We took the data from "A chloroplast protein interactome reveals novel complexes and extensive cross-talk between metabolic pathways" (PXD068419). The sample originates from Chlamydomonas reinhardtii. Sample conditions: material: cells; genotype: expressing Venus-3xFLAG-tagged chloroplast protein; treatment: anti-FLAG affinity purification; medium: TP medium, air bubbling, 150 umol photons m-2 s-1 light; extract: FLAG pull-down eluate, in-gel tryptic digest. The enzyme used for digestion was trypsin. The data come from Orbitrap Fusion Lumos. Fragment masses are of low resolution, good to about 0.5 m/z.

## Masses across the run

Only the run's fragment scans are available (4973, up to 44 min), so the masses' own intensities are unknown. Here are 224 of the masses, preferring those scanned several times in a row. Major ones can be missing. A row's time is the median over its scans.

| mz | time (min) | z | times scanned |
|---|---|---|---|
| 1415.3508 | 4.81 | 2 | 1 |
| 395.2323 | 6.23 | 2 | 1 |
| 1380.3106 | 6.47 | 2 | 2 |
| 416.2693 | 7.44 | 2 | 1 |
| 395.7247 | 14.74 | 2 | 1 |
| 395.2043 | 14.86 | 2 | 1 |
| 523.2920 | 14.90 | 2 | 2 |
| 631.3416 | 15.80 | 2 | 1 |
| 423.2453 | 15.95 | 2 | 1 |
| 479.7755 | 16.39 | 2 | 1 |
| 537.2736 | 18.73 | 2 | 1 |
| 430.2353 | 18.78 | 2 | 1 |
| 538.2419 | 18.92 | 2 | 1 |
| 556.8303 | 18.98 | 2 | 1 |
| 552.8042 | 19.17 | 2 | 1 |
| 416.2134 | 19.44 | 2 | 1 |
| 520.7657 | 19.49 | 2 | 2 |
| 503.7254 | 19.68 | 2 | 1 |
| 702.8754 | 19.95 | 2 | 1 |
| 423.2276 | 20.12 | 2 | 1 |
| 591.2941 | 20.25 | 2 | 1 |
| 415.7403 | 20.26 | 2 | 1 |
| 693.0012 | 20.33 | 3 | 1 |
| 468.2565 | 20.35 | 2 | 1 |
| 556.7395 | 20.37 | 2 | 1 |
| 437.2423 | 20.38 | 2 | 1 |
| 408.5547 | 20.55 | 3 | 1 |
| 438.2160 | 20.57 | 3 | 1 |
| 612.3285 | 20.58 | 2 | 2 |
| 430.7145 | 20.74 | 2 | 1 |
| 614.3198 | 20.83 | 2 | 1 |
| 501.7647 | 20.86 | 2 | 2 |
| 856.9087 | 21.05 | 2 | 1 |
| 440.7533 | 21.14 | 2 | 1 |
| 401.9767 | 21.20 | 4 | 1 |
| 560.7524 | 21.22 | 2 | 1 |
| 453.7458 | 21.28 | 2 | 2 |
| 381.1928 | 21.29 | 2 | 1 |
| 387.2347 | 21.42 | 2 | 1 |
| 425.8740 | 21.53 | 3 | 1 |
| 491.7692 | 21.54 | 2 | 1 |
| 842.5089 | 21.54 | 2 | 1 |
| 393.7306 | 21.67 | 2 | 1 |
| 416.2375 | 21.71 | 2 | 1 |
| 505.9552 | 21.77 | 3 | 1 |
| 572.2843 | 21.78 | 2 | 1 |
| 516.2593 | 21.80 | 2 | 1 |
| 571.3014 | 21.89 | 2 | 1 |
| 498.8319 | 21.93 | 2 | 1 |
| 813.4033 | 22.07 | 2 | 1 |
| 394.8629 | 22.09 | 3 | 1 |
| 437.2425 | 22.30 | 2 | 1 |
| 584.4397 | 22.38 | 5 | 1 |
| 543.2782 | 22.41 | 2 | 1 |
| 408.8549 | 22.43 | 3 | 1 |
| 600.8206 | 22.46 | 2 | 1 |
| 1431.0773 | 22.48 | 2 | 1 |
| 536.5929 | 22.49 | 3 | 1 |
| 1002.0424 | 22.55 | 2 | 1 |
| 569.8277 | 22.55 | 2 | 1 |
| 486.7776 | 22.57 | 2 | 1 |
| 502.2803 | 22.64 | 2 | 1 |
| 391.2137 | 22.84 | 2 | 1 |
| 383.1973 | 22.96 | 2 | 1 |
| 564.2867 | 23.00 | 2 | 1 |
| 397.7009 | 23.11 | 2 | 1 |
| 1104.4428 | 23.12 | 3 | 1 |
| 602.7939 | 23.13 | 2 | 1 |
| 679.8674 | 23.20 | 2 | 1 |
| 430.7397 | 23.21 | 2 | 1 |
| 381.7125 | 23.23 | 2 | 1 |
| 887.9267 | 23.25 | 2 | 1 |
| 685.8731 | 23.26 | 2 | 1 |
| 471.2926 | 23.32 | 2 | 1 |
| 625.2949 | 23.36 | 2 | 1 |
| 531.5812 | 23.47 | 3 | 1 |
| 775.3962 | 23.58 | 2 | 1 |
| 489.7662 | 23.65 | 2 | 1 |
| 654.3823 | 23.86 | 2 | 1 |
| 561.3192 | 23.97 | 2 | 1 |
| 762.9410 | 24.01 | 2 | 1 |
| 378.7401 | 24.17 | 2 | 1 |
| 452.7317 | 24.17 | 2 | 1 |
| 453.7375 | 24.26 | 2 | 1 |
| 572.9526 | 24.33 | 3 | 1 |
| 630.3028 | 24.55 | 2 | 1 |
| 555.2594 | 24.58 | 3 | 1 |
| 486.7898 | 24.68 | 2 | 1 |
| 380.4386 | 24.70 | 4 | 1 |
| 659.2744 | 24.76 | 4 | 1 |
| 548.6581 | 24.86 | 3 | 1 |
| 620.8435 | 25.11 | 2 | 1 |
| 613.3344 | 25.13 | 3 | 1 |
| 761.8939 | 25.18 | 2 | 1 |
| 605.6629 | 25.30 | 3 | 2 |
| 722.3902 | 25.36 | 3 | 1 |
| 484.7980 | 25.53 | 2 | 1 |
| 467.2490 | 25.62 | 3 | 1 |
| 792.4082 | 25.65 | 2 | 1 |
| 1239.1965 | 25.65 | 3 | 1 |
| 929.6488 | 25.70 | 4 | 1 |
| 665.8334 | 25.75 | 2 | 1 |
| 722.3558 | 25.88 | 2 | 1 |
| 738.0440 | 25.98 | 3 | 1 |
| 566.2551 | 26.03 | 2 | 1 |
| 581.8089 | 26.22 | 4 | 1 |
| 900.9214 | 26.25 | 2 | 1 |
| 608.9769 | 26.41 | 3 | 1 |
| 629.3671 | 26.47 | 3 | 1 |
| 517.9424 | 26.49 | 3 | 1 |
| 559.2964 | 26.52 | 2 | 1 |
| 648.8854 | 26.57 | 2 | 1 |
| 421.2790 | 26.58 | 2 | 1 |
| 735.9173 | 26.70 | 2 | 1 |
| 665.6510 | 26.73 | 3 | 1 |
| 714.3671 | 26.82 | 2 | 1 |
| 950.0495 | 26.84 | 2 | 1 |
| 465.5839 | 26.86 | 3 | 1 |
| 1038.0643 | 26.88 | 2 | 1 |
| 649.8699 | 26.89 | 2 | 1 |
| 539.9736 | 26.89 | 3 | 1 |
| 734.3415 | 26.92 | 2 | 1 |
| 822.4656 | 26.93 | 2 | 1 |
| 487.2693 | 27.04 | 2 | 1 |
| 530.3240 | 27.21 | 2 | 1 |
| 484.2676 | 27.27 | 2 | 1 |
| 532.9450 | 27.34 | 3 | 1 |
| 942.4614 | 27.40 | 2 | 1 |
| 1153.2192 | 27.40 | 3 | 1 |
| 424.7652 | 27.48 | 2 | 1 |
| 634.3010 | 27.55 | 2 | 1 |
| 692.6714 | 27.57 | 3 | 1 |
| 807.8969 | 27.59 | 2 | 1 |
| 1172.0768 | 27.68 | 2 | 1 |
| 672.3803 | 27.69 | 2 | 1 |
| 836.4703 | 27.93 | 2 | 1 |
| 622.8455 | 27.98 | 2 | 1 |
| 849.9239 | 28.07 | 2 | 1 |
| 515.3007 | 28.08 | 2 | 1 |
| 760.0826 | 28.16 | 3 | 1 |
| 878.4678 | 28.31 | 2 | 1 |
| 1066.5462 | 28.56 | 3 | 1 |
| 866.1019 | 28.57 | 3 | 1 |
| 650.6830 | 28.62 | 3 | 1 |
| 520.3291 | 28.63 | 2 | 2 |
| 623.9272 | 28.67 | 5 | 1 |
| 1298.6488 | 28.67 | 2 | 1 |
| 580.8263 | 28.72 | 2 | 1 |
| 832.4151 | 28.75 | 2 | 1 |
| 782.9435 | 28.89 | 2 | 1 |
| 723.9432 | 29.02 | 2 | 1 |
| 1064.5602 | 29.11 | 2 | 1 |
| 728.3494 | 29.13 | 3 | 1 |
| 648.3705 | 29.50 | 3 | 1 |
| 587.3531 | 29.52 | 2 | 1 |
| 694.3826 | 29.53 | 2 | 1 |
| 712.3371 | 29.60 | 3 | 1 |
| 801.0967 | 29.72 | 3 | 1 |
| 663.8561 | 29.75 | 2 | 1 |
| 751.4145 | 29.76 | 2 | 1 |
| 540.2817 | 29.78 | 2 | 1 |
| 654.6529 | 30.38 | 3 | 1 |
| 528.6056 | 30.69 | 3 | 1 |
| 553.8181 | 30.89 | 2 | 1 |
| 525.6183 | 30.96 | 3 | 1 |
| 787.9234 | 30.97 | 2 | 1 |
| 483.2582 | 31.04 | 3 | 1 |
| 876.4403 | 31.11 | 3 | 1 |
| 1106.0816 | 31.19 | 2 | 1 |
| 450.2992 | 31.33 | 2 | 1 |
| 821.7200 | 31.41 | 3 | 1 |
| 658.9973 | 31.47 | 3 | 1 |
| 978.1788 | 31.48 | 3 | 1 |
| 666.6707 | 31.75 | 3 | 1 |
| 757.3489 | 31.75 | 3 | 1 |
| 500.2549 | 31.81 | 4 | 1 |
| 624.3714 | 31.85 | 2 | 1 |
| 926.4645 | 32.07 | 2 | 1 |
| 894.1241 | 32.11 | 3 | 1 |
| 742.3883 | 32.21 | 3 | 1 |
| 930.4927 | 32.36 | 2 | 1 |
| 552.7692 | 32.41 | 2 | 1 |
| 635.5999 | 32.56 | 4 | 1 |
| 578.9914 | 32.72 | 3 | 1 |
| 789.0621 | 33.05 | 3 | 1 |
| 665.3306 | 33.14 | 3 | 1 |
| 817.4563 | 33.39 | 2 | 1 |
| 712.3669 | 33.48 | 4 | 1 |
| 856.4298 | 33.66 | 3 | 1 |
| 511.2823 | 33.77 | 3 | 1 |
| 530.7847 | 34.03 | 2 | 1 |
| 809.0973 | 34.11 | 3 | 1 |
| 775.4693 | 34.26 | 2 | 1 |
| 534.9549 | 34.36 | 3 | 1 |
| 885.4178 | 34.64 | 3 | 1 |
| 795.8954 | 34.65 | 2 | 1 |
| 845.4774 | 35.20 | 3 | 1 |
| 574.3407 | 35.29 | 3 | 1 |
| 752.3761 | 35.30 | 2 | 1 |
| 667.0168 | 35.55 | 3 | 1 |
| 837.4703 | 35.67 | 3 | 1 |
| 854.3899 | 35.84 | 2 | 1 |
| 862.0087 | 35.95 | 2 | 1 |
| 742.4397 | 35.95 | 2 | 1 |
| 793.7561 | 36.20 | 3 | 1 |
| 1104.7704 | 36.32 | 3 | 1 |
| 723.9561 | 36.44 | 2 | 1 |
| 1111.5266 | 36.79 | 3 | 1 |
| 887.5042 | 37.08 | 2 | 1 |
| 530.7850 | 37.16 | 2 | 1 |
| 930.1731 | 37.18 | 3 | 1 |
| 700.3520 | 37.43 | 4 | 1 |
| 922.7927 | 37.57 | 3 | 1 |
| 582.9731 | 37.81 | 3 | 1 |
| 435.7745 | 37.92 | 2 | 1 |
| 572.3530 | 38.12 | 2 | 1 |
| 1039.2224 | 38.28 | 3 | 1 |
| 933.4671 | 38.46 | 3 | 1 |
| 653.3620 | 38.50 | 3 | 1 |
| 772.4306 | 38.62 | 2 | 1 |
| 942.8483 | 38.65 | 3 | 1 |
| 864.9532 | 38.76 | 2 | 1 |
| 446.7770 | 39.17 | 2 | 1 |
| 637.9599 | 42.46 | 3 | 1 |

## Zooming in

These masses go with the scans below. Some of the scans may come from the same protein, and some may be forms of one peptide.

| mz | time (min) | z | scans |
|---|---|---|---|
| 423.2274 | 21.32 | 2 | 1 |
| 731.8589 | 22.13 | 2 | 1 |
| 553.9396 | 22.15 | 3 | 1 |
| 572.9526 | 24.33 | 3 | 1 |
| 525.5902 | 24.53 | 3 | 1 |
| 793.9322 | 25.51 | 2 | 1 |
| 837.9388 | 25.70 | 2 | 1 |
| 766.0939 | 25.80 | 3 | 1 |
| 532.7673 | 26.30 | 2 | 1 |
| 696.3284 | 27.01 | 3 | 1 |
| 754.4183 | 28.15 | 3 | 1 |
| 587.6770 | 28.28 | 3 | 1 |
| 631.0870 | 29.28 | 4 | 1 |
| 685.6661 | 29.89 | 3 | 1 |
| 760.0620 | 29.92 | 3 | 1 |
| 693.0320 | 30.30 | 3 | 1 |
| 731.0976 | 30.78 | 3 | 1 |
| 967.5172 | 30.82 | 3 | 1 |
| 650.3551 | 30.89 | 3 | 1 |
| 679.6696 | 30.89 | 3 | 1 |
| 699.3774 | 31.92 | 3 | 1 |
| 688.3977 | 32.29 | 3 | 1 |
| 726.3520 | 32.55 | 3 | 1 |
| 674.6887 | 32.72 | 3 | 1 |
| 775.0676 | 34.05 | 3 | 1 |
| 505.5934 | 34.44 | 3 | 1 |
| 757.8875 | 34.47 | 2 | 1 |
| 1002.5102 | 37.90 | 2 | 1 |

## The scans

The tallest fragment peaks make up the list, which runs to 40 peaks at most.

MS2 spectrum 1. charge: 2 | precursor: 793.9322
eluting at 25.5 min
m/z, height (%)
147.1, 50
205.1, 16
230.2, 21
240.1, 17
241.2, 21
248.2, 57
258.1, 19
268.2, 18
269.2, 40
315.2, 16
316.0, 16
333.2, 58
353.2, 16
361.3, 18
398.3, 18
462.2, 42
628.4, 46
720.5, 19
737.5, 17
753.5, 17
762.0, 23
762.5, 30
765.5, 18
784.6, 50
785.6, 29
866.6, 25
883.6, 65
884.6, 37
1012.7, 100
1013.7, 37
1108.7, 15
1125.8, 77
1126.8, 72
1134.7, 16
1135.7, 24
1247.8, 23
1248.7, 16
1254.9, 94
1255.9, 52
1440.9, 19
Peak labels: 147.1 -> y1 +K; 248.2 -> y2 +T; 361.3 -> y3 +I; 628.4 -> y6 +PGI; 784.6 -> y7 +R; 883.6 -> y8 +V; 1012.7 -> y9 +E; 1125.8 -> y10 +I; 1254.9 -> y11 +E; 720.5 -> y13^2 +GQ; 205.1 -> b2 +M(ox)G; 333.2 -> b3 +Q; 462.2 -> b4 +E; 1440.9 -> b13; 230.2 -> y2-H2O; 866.6 -> y8-NH3; 1108.7 -> y10-NH3; 315.2 -> b3-H2O; 785.6 -> y7 iso1; 884.6 -> y8 iso1; 1013.7 -> y9 iso1; 1255.9 -> y11 iso1
Proposed peptides:
1. M(ox)GQEIEVRPGIITK (secure)

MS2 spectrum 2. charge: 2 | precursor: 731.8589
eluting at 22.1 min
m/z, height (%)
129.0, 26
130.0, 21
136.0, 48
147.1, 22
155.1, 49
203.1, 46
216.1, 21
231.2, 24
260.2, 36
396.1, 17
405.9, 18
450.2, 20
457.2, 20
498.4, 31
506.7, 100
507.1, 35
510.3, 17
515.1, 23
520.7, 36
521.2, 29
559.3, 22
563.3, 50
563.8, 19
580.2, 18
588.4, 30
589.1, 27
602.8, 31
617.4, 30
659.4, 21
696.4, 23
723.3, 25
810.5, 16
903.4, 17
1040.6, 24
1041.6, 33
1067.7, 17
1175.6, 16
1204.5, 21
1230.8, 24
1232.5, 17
Peak labels: 147.1 -> y1 +K; 260.2 -> y2 +I; 559.3 -> y9^2; 1232.5 -> y10 +D; 231.2 -> b2 +VM; 903.4 -> b8; 1040.6 -> b9 +H; 520.7 -> b9^2; 129.0 -> y1-H2O; 203.1 -> a2; 136.0 -> imm(Y)
Proposed peptides:
1. VMDSAERNHYIK (secure)

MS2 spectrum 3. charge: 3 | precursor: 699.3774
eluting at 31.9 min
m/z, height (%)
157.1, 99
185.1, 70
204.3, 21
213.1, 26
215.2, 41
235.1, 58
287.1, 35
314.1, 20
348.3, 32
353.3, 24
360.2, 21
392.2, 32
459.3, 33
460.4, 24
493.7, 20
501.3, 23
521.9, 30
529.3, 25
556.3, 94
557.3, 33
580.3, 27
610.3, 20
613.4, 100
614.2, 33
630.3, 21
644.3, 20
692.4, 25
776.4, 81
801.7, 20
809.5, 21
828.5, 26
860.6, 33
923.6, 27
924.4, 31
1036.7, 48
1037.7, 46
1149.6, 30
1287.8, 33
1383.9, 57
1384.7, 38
Peak labels: 204.3 -> y2 +GK; 459.3 -> y5 +PGT; 556.3 -> y6 +P; 613.4 -> y7 +G; 776.4 -> y8 +Y; 923.6 -> y9 +F; 1036.7 -> y10 +L; 1149.6 -> y11 +L; 644.3 -> y12^2 +H; 1383.9 -> y13 +P; 692.4 -> y13^2; 185.1 -> b2 +AL; 314.1 -> b3 +E; 521.9 -> b10-H2O^2; 157.1 -> a2; 557.3 -> y6 iso1; 614.2 -> y7 iso1; 1384.7 -> y13 iso1
Proposed peptides:
1. ALETANLPHLLFYGPPGTGK (secure)

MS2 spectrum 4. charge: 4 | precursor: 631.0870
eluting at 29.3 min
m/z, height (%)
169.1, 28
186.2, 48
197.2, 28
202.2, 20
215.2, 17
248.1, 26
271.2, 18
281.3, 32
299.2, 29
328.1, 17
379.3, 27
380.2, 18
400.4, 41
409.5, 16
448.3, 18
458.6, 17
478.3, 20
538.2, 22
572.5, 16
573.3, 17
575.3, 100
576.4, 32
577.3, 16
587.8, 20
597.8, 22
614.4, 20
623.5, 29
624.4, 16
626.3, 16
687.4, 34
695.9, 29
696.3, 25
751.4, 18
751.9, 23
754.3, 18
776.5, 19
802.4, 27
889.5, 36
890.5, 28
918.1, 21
Peak labels: 248.1 -> y2 +TK; 379.3 -> y3 +M; 478.3 -> y4 +V; 575.3 -> y5 +P; 802.4 -> y7 +NL; 889.5 -> y8 +S; 186.2 -> b2 +GK; 299.2 -> b3 +I; 400.4 -> b4 +T; 626.3 -> b6 +PE; 587.8 -> b11^2; 623.5 -> b12^2 +A; 687.4 -> b13^2 +Q; 751.9 -> b14^2 +Q; 169.1 -> b2-NH3; 281.3 -> b3-H2O; 614.4 -> b12-H2O^2; 271.2 -> a3; 576.4 -> y5 iso1
Proposed peptides:
1. GKITPEINAHLAQQMSNLPVMTK (secure)

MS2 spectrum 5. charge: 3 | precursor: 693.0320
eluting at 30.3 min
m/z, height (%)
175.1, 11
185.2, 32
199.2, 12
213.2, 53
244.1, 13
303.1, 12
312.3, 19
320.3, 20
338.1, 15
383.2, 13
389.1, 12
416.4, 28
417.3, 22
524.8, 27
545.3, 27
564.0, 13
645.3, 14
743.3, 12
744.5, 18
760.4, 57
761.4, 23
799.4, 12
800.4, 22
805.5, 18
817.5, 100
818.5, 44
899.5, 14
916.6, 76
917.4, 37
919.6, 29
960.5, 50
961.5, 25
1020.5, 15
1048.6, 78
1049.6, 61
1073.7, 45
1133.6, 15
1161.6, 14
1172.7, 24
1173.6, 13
Peak labels: 175.1 -> y1 +R; 416.4 -> y4 +AVA; 760.4 -> y7 +NTE; 817.5 -> y8 +G; 320.3 -> b2 +YR; 805.5 -> b6; 919.6 -> b7 +N; 1048.6 -> b8 +E; 524.8 -> b8^2; 1161.6 -> b9 +I; 800.4 -> y8-NH3; 545.3 -> b4 or y5; 916.6 -> y9 or b16^2; 761.4 -> y7 iso1; 818.5 -> y8 iso1; 1049.6 -> b8 iso1
Proposed peptides:
1. YRPQFINEIVGNTEAVAR (secure)

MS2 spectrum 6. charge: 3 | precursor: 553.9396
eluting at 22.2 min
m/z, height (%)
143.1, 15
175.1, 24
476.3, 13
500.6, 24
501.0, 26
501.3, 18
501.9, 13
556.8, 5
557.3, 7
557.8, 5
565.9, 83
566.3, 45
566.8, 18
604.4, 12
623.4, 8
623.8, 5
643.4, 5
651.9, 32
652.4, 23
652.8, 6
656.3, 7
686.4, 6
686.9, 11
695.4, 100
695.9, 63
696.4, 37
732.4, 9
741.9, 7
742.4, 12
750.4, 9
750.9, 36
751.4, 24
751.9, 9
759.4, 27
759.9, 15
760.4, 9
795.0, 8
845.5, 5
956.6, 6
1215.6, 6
Peak labels: 175.1 -> y1 +R; 476.3 -> y4 +SVD; 604.4 -> y5 +Q; 732.4 -> y6 +Q; 845.5 -> y7 +I; 501.3 -> y8^2 +R; 565.9 -> y9^2 +E; 623.4 -> y10^2 +D; 651.9 -> y11^2 +G; 695.4 -> y12^2 +S; 759.4 -> y13^2 +Q; 795.0 -> y14^2 +A; 143.1 -> b2 +AA; 556.8 -> y9-H2O^2; 750.4 -> y13-H2O^2
Proposed peptides:
1. AAQSGDERIQQSVDR (secure)

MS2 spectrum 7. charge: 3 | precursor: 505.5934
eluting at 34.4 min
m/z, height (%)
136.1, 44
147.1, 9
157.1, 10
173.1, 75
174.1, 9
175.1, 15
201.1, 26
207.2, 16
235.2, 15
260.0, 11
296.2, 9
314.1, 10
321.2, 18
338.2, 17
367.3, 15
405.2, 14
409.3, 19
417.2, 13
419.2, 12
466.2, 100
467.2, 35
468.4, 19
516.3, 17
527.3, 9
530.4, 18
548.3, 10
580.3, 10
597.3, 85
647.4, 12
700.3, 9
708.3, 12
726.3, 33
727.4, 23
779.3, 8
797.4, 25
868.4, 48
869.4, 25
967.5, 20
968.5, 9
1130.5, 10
Peak labels: 175.1 -> y1 +R; 338.2 -> y2 +Y; 409.3 -> y3 +A; 466.2 -> y4 +G; 597.3 -> y5 +M; 726.3 -> y6 +E; 797.4 -> y7 +A; 868.4 -> y8 +A; 967.5 -> y9 +V; 1130.5 -> y10 +Y; 201.1 -> b2 +SL; 314.1 -> b3 +I; 548.3 -> b5 +AY; 647.4 -> b6 +V; 157.1 -> y1-H2O; 321.2 -> y2-NH3; 708.3 -> y6-H2O; 296.2 -> b3-H2O; 367.3 -> b4-H2O; 530.4 -> b5-H2O; 516.3 -> b10-H2O^2; 173.1 -> a2; 580.3 -> y5-NH3 or b12-H2O^2; 136.1 -> imm(Y); 467.2 -> y4 iso1; 869.4 -> y8 iso1; 968.5 -> y9 iso1
Proposed peptides:
1. SLIAYVAAEMGAYR (secure)

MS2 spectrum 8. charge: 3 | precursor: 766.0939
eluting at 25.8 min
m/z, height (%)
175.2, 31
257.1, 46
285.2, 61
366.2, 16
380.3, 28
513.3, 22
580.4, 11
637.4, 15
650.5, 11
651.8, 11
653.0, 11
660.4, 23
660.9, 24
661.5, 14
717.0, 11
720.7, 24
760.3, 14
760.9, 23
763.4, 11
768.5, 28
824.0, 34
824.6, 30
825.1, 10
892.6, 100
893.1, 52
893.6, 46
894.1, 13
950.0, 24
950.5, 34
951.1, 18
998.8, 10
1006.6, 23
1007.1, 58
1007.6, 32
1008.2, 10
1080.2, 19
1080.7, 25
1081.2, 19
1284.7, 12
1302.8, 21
Peak labels: 175.2 -> y1 +R; 660.4 -> y12^2; 717.0 -> y13^2 +I; 824.0 -> y15^2 +LT; 950.0 -> y17^2 +DH; 1006.6 -> y18^2 +I; 1080.2 -> y19^2 +F; 720.7 -> y19^3; 285.2 -> b2 +HF; 513.3 -> b4 +ID; 650.5 -> b5 +H; 763.4 -> b6 +L; 1302.8 -> y12-NH3; 380.3 -> b3-H2O; 257.1 -> a2 or b4^2; 760.3 -> p-H2O^3
Proposed peptides:
1. HFIDHLTIPSSRPGQPPLKR (secure)

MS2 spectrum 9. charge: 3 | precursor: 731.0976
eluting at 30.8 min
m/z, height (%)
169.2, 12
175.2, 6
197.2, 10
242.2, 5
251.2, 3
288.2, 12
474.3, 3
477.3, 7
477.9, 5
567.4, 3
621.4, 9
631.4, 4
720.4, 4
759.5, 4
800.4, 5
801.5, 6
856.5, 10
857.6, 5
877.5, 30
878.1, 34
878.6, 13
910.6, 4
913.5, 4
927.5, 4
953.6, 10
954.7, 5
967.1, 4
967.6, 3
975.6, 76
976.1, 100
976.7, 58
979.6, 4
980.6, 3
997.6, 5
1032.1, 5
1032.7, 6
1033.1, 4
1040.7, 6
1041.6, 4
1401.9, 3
Peak labels: 175.2 -> y1 +R; 288.2 -> y2 +I; 631.4 -> y5 +MIV; 759.5 -> y6 +Q; 856.5 -> y7 +P; 953.6 -> y8 +P; 477.3 -> y8^2; 1040.7 -> y9 +S; 1401.9 -> y12 +DFV; 877.5 -> y15^2 +PVR; 975.6 -> y17^2 +PV; 1032.1 -> y18^2 +I; 242.2 -> b2 +KI; 567.4 -> b10-H2O^2; 857.6 -> y7 iso1; 954.7 -> y8 iso1; 1041.6 -> y9 iso1
Proposed peptides:
1. KIPVPVRDFVSPPQMIVIR (secure)

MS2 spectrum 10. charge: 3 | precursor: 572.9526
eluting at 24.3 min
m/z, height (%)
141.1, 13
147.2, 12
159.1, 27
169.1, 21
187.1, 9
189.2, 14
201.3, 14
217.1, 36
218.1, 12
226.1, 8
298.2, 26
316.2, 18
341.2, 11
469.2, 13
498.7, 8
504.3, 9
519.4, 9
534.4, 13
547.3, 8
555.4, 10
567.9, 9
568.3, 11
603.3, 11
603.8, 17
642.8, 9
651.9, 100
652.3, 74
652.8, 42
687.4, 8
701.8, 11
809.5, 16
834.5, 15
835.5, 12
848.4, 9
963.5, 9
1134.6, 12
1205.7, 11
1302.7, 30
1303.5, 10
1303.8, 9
Peak labels: 147.2 -> y1 +K; 519.4 -> y5; 834.5 -> y7 +WE; 1134.6 -> y10 +GDK; 567.9 -> y10^2; 1205.7 -> y11 +A; 603.3 -> y11^2; 1302.7 -> y12 +P; 651.9 -> y12^2; 701.8 -> y13^2 +V; 809.5 -> y15^2 +SE; 187.1 -> b2 +VS; 316.2 -> b3 +E; 201.3 -> y2-NH3; 642.8 -> y12-H2O^2; 169.1 -> b2-H2O; 298.2 -> b3-H2O; 555.4 -> a6
Proposed peptides:
1. VSEVPAGDKWEETAAK (secure)

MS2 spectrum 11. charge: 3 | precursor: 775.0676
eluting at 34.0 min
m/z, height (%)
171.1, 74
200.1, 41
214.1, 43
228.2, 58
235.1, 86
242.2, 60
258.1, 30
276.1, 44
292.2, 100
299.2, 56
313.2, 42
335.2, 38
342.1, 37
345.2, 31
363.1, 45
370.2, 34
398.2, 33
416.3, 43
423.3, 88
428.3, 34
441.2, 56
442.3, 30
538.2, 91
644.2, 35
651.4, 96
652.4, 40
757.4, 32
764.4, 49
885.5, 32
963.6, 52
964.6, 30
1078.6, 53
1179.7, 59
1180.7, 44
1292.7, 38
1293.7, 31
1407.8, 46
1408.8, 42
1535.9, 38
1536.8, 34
Peak labels: 276.1 -> y2 +EK; 423.3 -> y3 +F; 538.2 -> y4 +D; 651.4 -> y5 +L; 764.4 -> y6 +I; 963.6 -> y8 +AQ; 1078.6 -> y9 +D; 1179.7 -> y10 +T; 1292.7 -> y11 +L; 1407.8 -> y12 +D; 1535.9 -> y13 +K; 235.1 -> b2 +SM(ox); 292.2 -> b3 +G; 363.1 -> b4 +A; 258.1 -> y2-H2O; 345.2 -> b4-H2O; 652.4 -> y5 iso1; 964.6 -> y8 iso1; 1180.7 -> y10 iso1; 1293.7 -> y11 iso1; 1408.8 -> y12 iso1; 1536.8 -> y13 iso1
Proposed peptides:
1. SM(ox)GAVAAAIKDLTDAQILDFEK (secure)

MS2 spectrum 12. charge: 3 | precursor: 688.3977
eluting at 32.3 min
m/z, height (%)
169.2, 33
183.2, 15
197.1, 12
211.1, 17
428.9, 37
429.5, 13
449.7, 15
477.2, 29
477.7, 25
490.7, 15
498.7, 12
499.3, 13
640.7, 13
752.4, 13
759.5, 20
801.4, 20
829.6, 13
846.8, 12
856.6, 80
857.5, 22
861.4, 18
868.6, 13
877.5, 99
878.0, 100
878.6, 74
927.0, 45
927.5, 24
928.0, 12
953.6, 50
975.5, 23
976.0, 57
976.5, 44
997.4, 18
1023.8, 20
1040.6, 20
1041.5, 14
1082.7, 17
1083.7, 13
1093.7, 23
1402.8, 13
Against scan 9, this peptide measures about 128.10 Da lighter. Recurring here: scan 9's y6, y7, y8, y8^2, y9, y15^2 and y17^2.
Peak labels: 759.5 -> y6; 856.6 -> y7 +P; 428.9 -> y7^2; 953.6 -> y8 +P; 477.2 -> y8^2; 1040.6 -> y9 +S; 878.0 -> y15^2; 927.0 -> y16^2 +V; 976.0 -> y17^2 +P; 211.1 -> b2 +IP; 868.6 -> y15-H2O^2; 1093.7 -> b10-NH3; 183.2 -> a2; 857.5 -> y7 iso1; 1041.5 -> y9 iso1
Proposed peptides:
1. IPVPVRDFVSPPQMIVIR (probable)

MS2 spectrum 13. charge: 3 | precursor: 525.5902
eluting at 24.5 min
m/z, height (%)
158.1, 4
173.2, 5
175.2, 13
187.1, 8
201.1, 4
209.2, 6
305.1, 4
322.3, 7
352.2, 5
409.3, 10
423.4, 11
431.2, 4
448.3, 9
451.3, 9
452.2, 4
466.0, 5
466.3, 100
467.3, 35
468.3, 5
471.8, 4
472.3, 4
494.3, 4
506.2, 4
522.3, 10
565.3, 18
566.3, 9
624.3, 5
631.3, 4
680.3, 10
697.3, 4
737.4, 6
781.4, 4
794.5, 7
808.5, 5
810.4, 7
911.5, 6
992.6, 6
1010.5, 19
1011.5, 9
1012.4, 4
Peak labels: 175.2 -> y1 +R; 322.3 -> y2 +F; 409.3 -> y3 +S; 466.3 -> y4 +G; 565.3 -> y5 +V; 680.3 -> y6 +D; 737.4 -> y7 +G; 794.5 -> y8 +G; 631.3 -> y13^2; 201.1 -> b2 +VT; 451.3 -> b4 +LH; 522.3 -> b5 +A; 781.4 -> b8 +GSD; 1010.5 -> b11 +GGD; 992.6 -> b11-H2O; 173.2 -> a2; 423.4 -> a4; 494.3 -> a5; 448.3 -> b10^2 or y4-H2O; 467.3 -> y4 iso1; 566.3 -> y5 iso1; 1011.5 -> b11 iso1
Proposed peptides:
1. VTLHAGSDGGDVGSFR (secure)

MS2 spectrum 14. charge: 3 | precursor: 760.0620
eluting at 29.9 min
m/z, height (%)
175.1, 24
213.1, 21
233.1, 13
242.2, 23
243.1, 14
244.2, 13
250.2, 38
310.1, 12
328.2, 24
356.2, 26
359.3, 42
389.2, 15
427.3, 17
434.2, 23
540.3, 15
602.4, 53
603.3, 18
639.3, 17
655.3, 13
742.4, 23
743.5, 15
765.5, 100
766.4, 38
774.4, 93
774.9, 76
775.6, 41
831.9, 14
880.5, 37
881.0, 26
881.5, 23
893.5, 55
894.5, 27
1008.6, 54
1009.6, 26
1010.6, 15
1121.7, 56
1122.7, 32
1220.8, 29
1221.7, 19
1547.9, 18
Peak labels: 175.1 -> y1 +R; 359.3 -> y3 +AL; 602.4 -> y6 +GAD; 765.5 -> y7 +Y; 893.5 -> y8 +K; 1008.6 -> y9 +D; 1121.7 -> y10 +L; 1220.8 -> y11 +V; 1547.9 -> y14 +PTE; 774.4 -> y14^2; 831.9 -> y15^2 +D; 880.5 -> y16^2 +P; 242.2 -> b2 +LK; 356.2 -> b3 +N; 328.2 -> a3; 603.3 -> y6 iso1; 766.4 -> y7 iso1; 894.5 -> y8 iso1; 1009.6 -> y9 iso1; 1122.7 -> y10 iso1; 1221.7 -> y11 iso1
Proposed peptides:
1. LKNYPDPTEVLDKYGADALR (secure)

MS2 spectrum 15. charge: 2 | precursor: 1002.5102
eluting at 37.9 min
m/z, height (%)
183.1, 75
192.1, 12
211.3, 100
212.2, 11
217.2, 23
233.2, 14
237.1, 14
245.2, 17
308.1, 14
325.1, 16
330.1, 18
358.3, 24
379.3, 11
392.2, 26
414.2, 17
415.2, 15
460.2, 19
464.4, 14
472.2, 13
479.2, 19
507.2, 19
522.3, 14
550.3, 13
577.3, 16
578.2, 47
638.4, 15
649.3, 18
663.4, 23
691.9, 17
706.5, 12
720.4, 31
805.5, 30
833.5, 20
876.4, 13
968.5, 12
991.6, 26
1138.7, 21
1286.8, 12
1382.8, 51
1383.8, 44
Peak labels: 507.2 -> y5; 578.2 -> y6 +A; 649.3 -> y7 +A; 720.4 -> y8 +A; 833.5 -> y9 +L; 991.6 -> y11 +SA; 1138.7 -> y12 +F; 1382.8 -> y14 +PF; 691.9 -> y14^2; 217.2 -> y2-NH3; 237.1 -> a2; 1383.8 -> y14 iso1
Proposed peptides:
1. YTPLFPFFSALAAAEGSSK (probable)

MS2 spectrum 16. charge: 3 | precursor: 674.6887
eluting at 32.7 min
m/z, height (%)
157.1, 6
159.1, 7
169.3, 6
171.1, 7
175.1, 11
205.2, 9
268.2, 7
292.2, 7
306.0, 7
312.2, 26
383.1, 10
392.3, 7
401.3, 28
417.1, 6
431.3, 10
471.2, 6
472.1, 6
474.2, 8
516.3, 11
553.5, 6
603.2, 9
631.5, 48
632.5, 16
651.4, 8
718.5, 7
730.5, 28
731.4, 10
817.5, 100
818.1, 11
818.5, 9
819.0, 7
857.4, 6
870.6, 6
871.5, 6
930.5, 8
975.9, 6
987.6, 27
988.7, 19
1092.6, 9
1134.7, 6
Peak labels: 175.1 -> y1 +R; 401.3 -> y3 +IL; 516.3 -> y4 +D; 631.5 -> y5 +D; 730.5 -> y6 +V; 930.5 -> y8 +LS; 987.6 -> y9 +G; 1134.7 -> y10 +F; 292.2 -> b2 +YK; 1092.6 -> b10; 157.1 -> y1-H2O; 471.2 -> b4-NH3; 603.2 -> b5 or b11^2; 817.5 -> y7 or y15^2; 632.5 -> y5 iso1; 731.4 -> y6 iso1; 988.7 -> y9 iso1
Proposed peptides:
1. YKPVDPSTFGLSVDDILR (secure)

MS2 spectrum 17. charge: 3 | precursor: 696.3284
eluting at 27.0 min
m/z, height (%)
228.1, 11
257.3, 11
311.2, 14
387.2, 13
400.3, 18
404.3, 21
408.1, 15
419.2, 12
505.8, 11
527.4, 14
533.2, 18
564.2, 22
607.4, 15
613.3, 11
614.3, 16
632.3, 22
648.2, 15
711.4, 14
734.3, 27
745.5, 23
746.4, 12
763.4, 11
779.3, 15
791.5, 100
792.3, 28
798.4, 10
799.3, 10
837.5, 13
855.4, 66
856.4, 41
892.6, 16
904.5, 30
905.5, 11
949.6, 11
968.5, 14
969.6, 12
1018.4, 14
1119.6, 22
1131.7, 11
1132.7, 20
Peak labels: 564.2 -> y5; 711.4 -> y6 +M(ox); 798.4 -> y7 +S; 855.4 -> y8 +G; 968.5 -> y9 +I; 533.2 -> b5; 632.3 -> b6 +V; 745.5 -> b7 +L; 892.6 -> b8 +M(ox); 1119.6 -> b10 +LN; 228.1 -> y2-H2O; 837.5 -> y8-H2O; 614.3 -> b6-H2O; 387.2 -> b4-NH3 or y4-NH3; 404.3 -> y4 or b4; 746.4 -> b7 iso1; 856.4 -> y8 iso1
Proposed peptides:
1. MSKGEVLM(ox)LNIGSM(ox)C(cam)TGAR (probable)

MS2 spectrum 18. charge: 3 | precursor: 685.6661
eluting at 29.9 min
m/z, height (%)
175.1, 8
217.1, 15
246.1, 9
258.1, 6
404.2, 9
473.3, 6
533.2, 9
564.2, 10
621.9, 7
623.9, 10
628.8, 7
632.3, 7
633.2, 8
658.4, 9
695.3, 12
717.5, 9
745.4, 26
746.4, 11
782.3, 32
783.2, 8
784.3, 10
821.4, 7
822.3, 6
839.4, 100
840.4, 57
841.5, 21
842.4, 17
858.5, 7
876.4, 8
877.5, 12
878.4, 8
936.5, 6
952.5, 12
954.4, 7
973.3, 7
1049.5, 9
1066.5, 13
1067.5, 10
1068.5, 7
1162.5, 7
Relative to scan 17, this peptide measures about 31.99 Da lighter. Recurring here: that scan's b5, b6, b7 and y5.
Peak labels: 175.1 -> y1 +R; 246.1 -> y2 +A; 564.2 -> y5 +C(cam)TG; 695.3 -> y6 +M; 782.3 -> y7 +S; 839.4 -> y8 +G; 952.5 -> y9 +I; 1066.5 -> y10 +N; 533.2 -> b5; 632.3 -> b6 +V; 745.4 -> b7 +L; 876.4 -> b8 +M; 821.4 -> y8-H2O; 1162.5 -> y11-NH3; 858.5 -> b8-H2O; 717.5 -> a7; 404.2 -> y4 or b4; 783.2 -> y7 iso1; 840.4 -> y8 iso1; 1067.5 -> y10 iso1
Proposed peptides:
1. MSKGEVLMLNIGSMC(cam)TGAR (secure)

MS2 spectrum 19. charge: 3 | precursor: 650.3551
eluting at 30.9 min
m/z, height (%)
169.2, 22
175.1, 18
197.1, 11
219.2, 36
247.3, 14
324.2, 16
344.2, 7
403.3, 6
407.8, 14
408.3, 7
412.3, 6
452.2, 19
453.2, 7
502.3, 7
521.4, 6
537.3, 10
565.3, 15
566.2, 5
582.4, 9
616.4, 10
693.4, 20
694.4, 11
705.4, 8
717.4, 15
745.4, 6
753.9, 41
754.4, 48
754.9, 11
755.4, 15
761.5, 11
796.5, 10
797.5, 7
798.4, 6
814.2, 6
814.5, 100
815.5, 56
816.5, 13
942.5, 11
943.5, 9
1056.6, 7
Peak labels: 175.1 -> y1 +R; 403.3 -> y3 +LD; 502.3 -> y4 +V; 616.4 -> y5 +N; 717.4 -> y6 +T; 814.5 -> y7 +P; 407.8 -> y7^2; 942.5 -> y8 +Q; 705.4 -> y12^2; 753.9 -> y13^2 +P; 247.3 -> b2 +FV; 344.2 -> b3 +P; 796.5 -> y7-H2O; 219.2 -> a2; 815.5 -> y7 iso1
Proposed peptides:
1. FVPVPPEQLQPTNVLDR (secure)

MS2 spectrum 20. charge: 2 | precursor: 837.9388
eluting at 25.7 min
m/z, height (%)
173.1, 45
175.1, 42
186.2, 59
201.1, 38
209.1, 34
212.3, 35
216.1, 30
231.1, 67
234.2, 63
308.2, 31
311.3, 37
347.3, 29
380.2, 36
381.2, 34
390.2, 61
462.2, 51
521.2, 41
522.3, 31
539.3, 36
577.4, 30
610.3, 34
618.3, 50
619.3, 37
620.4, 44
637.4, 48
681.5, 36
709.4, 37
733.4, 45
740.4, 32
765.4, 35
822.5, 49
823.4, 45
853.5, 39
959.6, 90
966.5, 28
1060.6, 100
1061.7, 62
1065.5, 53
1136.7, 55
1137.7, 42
Peak labels: 234.2 -> y2 +SK; 347.3 -> y3 +L; 462.2 -> y4 +D; 577.4 -> y5 +D; 740.4 -> y6 +Y; 853.5 -> y7 +I; 966.5 -> y8 +I; 1065.5 -> y9 +V; 1136.7 -> y10 +A; 637.4 -> y11^2 +H; 539.3 -> b5; 610.3 -> b6 +A; 709.4 -> b7 +V; 822.5 -> b8 +I; 1137.7 -> y10 iso1
Proposed peptides:
1. DTGKHAVIIYDDLSK (secure)

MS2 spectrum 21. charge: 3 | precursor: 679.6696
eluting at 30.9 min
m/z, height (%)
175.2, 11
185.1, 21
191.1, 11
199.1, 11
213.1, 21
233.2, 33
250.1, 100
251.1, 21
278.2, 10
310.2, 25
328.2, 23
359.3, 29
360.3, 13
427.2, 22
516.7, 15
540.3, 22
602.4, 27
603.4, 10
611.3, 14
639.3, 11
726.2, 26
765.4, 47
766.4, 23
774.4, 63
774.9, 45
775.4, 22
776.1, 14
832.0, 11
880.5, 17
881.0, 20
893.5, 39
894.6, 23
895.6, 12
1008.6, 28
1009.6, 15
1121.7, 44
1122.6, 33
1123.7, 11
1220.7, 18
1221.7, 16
Against scan 14, the neutral mass is about 241.18 Da lighter. The peaks in common include that scan's y7, y8, y9, y10, y11, y14^2, y15^2 and y16^2.
Peak labels: 175.2 -> y1 +R; 359.3 -> y3 +AL; 602.4 -> y6 +GAD; 765.4 -> y7 +Y; 893.5 -> y8 +K; 1008.6 -> y9 +D; 1121.7 -> y10 +L; 1220.7 -> y11 +V; 611.3 -> y11^2; 726.2 -> y13^2 +TE; 774.4 -> y14^2 +P; 516.7 -> y14^3; 832.0 -> y15^2 +D; 880.5 -> y16^2 +P; 278.2 -> b2 +NY; 250.1 -> a2; 603.4 -> y6 iso1; 766.4 -> y7 iso1; 894.6 -> y8 iso1; 1009.6 -> y9 iso1; 1122.6 -> y10 iso1; 1221.7 -> y11 iso1
Proposed peptides:
1. NYPDPTEVLDKYGADALR (secure)

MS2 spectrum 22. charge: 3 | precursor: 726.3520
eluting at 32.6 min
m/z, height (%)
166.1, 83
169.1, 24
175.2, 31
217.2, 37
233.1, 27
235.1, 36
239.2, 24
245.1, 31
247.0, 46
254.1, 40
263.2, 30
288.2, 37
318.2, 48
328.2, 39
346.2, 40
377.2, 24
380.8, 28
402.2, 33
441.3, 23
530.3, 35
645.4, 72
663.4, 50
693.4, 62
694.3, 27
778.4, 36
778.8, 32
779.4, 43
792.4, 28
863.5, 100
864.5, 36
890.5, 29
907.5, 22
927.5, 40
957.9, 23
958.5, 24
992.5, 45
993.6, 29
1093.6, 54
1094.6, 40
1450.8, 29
Peak labels: 175.2 -> y1 +R; 288.2 -> y2 +L; 402.2 -> y3 +N; 530.3 -> y4 +Q; 693.4 -> y5 +Y; 927.5 -> y7 +SM(ox); 247.0 -> b2 +VM(ox); 318.2 -> b3 +A; 663.4 -> b6 +PFT; 380.8 -> b7^2 +P; 907.5 -> b8 +F; 645.4 -> b6-H2O; 694.3 -> y5 iso1
Proposed peptides:
1. VM(ox)APFTPFLTESM(ox)YQNLR (secure)

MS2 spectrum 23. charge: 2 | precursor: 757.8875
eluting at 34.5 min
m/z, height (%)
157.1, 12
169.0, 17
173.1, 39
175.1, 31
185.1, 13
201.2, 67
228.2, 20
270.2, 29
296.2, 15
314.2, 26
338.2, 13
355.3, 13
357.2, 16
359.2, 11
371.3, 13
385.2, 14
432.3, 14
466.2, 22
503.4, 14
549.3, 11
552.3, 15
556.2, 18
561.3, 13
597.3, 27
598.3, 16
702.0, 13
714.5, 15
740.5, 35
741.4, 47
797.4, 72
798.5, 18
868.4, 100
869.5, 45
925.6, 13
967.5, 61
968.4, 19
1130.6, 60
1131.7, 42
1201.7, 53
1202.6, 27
The same neutral mass as scan 7, at another charge and at about the same time. Shared peaks include scan 7's y1, y2, y4, y5, y7, y8, y9 and y10.
Peak labels: 175.1 -> y1 +R; 338.2 -> y2 +Y; 466.2 -> y4 +GA; 597.3 -> y5 +M; 797.4 -> y7 +AE; 868.4 -> y8 +A; 967.5 -> y9 +V; 1130.6 -> y10 +Y; 1201.7 -> y11 +A; 714.5 -> y13^2 +LI; 201.2 -> b2 +SL; 314.2 -> b3 +I; 385.2 -> b4 +A; 157.1 -> y1-H2O; 296.2 -> b3-H2O; 173.1 -> a2; 357.2 -> a4; 798.5 -> y7 iso1; 869.5 -> y8 iso1; 968.4 -> y9 iso1; 1131.7 -> y10 iso1; 1202.6 -> y11 iso1
Proposed peptides:
1. SLIAYVAAEMGAYR (secure)

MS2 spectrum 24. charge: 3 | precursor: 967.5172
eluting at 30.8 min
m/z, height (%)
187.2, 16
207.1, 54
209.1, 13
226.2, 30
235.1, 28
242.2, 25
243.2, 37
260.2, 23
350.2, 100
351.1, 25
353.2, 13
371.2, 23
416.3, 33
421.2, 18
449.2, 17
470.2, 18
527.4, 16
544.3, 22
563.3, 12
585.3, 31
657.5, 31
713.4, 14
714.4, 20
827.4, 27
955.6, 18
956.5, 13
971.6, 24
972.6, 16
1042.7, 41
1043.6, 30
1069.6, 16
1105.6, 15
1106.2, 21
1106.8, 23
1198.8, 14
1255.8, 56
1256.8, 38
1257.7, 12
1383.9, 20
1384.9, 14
Peak labels: 260.2 -> y2 +LK; 416.3 -> y4 +GV; 544.3 -> y5 +Q; 657.5 -> y6 +L; 971.6 -> y10; 1042.7 -> y11 +A; 1198.8 -> y13 +GV; 1255.8 -> y14 +G; 1383.9 -> y15 +K; 1105.6 -> y23^2; 235.1 -> b2 +SF; 350.2 -> b3 +D; 449.2 -> b4 +V; 563.3 -> b5 +N; 242.2 -> y2-H2O; 243.2 -> y2-NH3; 527.4 -> y5-NH3; 827.4 -> b8-H2O; 207.1 -> a2; 421.2 -> a4; 351.1 -> b3 iso1; 972.6 -> y10 iso1; 1043.6 -> y11 iso1; 1256.8 -> y14 iso1; 1384.9 -> y15 iso1
Proposed peptides:
1. SFDVNKPGSEVDELKGGVAGGSILQGVLK (secure)

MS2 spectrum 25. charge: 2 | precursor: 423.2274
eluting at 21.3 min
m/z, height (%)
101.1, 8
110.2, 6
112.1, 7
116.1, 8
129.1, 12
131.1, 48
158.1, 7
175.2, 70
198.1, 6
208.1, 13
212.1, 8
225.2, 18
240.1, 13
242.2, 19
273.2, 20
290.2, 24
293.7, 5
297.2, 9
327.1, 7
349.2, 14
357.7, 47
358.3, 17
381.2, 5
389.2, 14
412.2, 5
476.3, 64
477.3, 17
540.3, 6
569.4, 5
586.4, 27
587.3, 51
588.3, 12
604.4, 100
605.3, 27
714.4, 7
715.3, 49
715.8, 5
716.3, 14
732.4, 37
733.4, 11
Relative to scan 6, this peptide measures about 814.36 Da lighter. Shared peaks include scan 6's y1, y4, y5 and y6.
Peak labels: 175.2 -> y1 +R; 290.2 -> y2 +D; 389.2 -> y3 +V; 476.3 -> y4 +S; 604.4 -> y5 +Q; 732.4 -> y6 +Q; 242.2 -> b2 +IQ; 158.1 -> y1-NH3; 273.2 -> y2-NH3; 586.4 -> y5-H2O; 587.3 -> y5-NH3; 293.7 -> y5-H2O^2; 714.4 -> y6-H2O; 225.2 -> b2-NH3; 477.3 -> y4 iso1; 588.3 -> y5-NH3 iso1; 605.3 -> y5 iso1; 733.4 -> y6 iso1
Proposed peptides:
1. IQQSVDR (secure)

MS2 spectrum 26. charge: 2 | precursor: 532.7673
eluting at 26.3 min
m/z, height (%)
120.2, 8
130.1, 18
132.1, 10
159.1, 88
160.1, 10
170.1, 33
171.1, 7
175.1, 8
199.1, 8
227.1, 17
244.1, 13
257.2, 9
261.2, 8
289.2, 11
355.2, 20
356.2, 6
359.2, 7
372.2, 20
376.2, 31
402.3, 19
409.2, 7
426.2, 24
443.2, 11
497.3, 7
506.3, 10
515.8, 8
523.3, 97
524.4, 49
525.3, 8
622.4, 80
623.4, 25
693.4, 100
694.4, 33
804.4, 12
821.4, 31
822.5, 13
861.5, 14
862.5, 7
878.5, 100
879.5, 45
Peak labels: 175.1 -> y1 +R; 289.2 -> y3 +GG; 376.2 -> y4 +S; 523.3 -> y5 +F; 622.4 -> y6 +V; 693.4 -> y7 +A; 821.4 -> y8 +Q; 878.5 -> y9 +G; 244.1 -> b2 +WG; 372.2 -> b3 +Q; 443.2 -> b4 +A; 359.2 -> y4-NH3; 506.3 -> y5-NH3; 804.4 -> y8-NH3; 402.3 -> y8-H2O^2; 861.5 -> y9-NH3; 227.1 -> b2-NH3; 355.2 -> b3-NH3; 426.2 -> b4-NH3; 120.2 -> imm(F); 356.2 -> b3-NH3 iso1; 623.4 -> y6 iso1; 694.4 -> y7 iso1; 822.5 -> y8 iso1; 879.5 -> y9 iso1
Proposed peptides:
1. WGQAVFSGGR (secure)

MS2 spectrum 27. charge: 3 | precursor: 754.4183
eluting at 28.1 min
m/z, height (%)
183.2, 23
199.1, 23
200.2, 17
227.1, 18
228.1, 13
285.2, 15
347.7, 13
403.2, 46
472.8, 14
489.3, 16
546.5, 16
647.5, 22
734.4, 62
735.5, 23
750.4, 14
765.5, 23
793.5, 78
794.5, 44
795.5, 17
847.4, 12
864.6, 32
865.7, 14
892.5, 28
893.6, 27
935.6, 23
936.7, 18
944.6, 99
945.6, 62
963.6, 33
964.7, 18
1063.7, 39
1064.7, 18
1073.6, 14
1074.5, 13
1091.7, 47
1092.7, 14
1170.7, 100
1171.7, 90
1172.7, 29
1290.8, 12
Peak labels: 489.3 -> y5; 647.5 -> y7 +AS; 734.4 -> y8 +S; 847.4 -> y9 +L; 944.6 -> y10 +P; 472.8 -> y10^2; 1073.6 -> y11 +E; 1170.7 -> y12 +P; 403.2 -> b3 +FVR; 347.7 -> b6^2 +PPP; 793.5 -> b7 +V; 892.5 -> b8 +V; 963.6 -> b9 +A; 1091.7 -> b10 +Q; 546.5 -> b10^2; 765.5 -> a7; 864.6 -> a8; 1063.7 -> a10; 735.5 -> y8 iso1; 794.5 -> b7 iso1; 945.6 -> y10 iso1; 964.7 -> b9 iso1; 1092.7 -> b10 iso1; 1171.7 -> y12 iso1
Proposed peptides:
1. FVRPPPVVAQPEPLSASGGSLR (secure)

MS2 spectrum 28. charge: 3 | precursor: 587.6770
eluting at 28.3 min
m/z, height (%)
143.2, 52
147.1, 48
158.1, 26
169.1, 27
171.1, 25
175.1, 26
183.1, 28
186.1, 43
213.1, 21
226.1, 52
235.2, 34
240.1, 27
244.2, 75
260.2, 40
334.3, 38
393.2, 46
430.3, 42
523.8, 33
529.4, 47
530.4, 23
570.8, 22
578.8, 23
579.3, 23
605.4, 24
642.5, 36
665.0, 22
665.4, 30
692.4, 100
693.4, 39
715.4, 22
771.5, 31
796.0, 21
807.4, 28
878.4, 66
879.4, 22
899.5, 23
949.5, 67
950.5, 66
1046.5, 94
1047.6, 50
Peak labels: 147.1 -> y1 +K; 260.2 -> y2 +I; 430.3 -> y4 +AV; 529.4 -> y5 +V; 642.5 -> y6 +I; 771.5 -> y7 +E; 899.5 -> y8 +K; 665.0 -> y12^2; 796.0 -> y14^2 +YV; 171.1 -> b2 +GL; 334.3 -> b3 +Y; 143.2 -> a2
Proposed peptides:
1. GLYVKDADKEIVAVIK (secure)

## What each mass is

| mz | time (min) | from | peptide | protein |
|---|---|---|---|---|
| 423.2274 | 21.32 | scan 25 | IQQSVDR | isoleucine--tRNA ligase (A8J9F3) |
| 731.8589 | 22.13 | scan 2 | VMDSAERNHYIK | Uncharacterized protein (A0A2K3D552) |
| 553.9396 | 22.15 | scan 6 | AAQSGDERIQQSVDR | isoleucine--tRNA ligase (A8J9F3) |
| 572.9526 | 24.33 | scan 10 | VSEVPAGDKWEETAAK | Uncharacterized protein (A0A2K3CQ53) |
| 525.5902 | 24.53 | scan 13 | VTLHAGSDGGDVGSFR | Uncharacterized protein (A0A2K3CQ53) |
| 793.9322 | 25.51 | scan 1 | M(ox)GQEIEVRPGIITK | Elongation factor Tu, chloroplastic (A8I232) |
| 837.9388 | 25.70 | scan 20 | DTGKHAVIIYDDLSK | atpA |
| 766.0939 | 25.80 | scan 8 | HFIDHLTIPSSRPGQPPLKR | isoleucine--tRNA ligase (A8J9F3) |
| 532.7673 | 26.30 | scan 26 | WGQAVFSGGR | GP1 |
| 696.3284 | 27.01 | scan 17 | MSKGEVLM(ox)LNIGSM(ox)C(cam)TGAR | Elongation factor Tu, chloroplastic (A8I232) |
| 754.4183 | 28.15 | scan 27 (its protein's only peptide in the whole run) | FVRPPPVVAQPEPLSASGGSLR | non-specific serine/threonine protein kinase (A0A2K3E2S1) (rests on one peptide) |
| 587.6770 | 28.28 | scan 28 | GLYVKDADKEIVAVIK | isoleucine--tRNA ligase (A8J9F3) |
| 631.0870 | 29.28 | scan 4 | GKITPEINAHLAQQMSNLPVMTK | atpA |
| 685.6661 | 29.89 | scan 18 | MSKGEVLMLNIGSMC(cam)TGAR | Elongation factor Tu, chloroplastic (A8I232) |
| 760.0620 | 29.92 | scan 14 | LKNYPDPTEVLDKYGADALR | isoleucine--tRNA ligase (A8J9F3) |
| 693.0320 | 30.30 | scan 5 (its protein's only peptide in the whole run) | YRPQFINEIVGNTEAVAR | Replication factor C subunit 2 (A8JCG5) (rests on one peptide) |
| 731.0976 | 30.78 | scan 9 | KIPVPVRDFVSPPQMIVIR | Elongation factor Tu, chloroplastic (A8I232) |
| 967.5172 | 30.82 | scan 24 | SFDVNKPGSEVDELKGGVAGGSILQGVLK | Elongation factor Tu, chloroplastic (A8I232) |
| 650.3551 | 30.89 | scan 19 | FVPVPPEQLQPTNVLDR | isoleucine--tRNA ligase (A8J9F3) |
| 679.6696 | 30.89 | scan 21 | NYPDPTEVLDKYGADALR | isoleucine--tRNA ligase (A8J9F3) |
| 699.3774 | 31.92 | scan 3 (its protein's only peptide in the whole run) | ALETANLPHLLFYGPPGTGK | RFC4m (rests on one peptide) |
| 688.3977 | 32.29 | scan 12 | IPVPVRDFVSPPQMIVIR | Elongation factor Tu, chloroplastic (A8I232) |
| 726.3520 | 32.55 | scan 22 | VM(ox)APFTPFLTESM(ox)YQNLR | isoleucine--tRNA ligase (A8J9F3) |
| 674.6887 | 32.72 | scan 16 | YKPVDPSTFGLSVDDILR | Kri1-like C-terminal domain-containing protein (A0A2K3DAJ4) |
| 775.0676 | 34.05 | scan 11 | SM(ox)GAVAAAIKDLTDAQILDFEK | isoleucine--tRNA ligase (A8J9F3) |
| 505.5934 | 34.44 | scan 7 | SLIAYVAAEMGAYR | isoleucine--tRNA ligase (A8J9F3) |
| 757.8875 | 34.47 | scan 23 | SLIAYVAAEMGAYR | isoleucine--tRNA ligase (A8J9F3) |
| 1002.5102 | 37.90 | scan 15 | YTPLFPFFSALAAAEGSSK | isoleucine--tRNA ligase (A8J9F3) |

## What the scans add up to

- Scans 1, 9, 12, 17, 18 and 24: 5 peptides of Elongation factor Tu, chloroplastic (CHLRE_02g098450v5, A8I232). These scans cover residues 233-294 and 389-407 of its 462 residues.
- Scans 4 and 20: 2 peptides of ATP synthase subunit alpha (atpA, Q96550). These scans cover residues 322-336 and 547-569 of its 569 residues.
- Scans 6, 7, 8, 11, 14, 15, 19, 21, 22, 23, 25 and 28: 11 peptides of isoleucine--tRNA ligase (CHLRE_16g651750v5, A8J9F3). These scans cover residues 307-325, 390-405, 524-543, 629-648, 702-718, 726-739, 792-809, 830-844 and 928-949 of its 1177 residues.
- Scans 10 and 13: 2 peptides of Uncharacterized protein (CHLRE_17g718650v5, A0A2K3CQ53). These scans cover residues 33-48 and 86-101 of its 462 residues.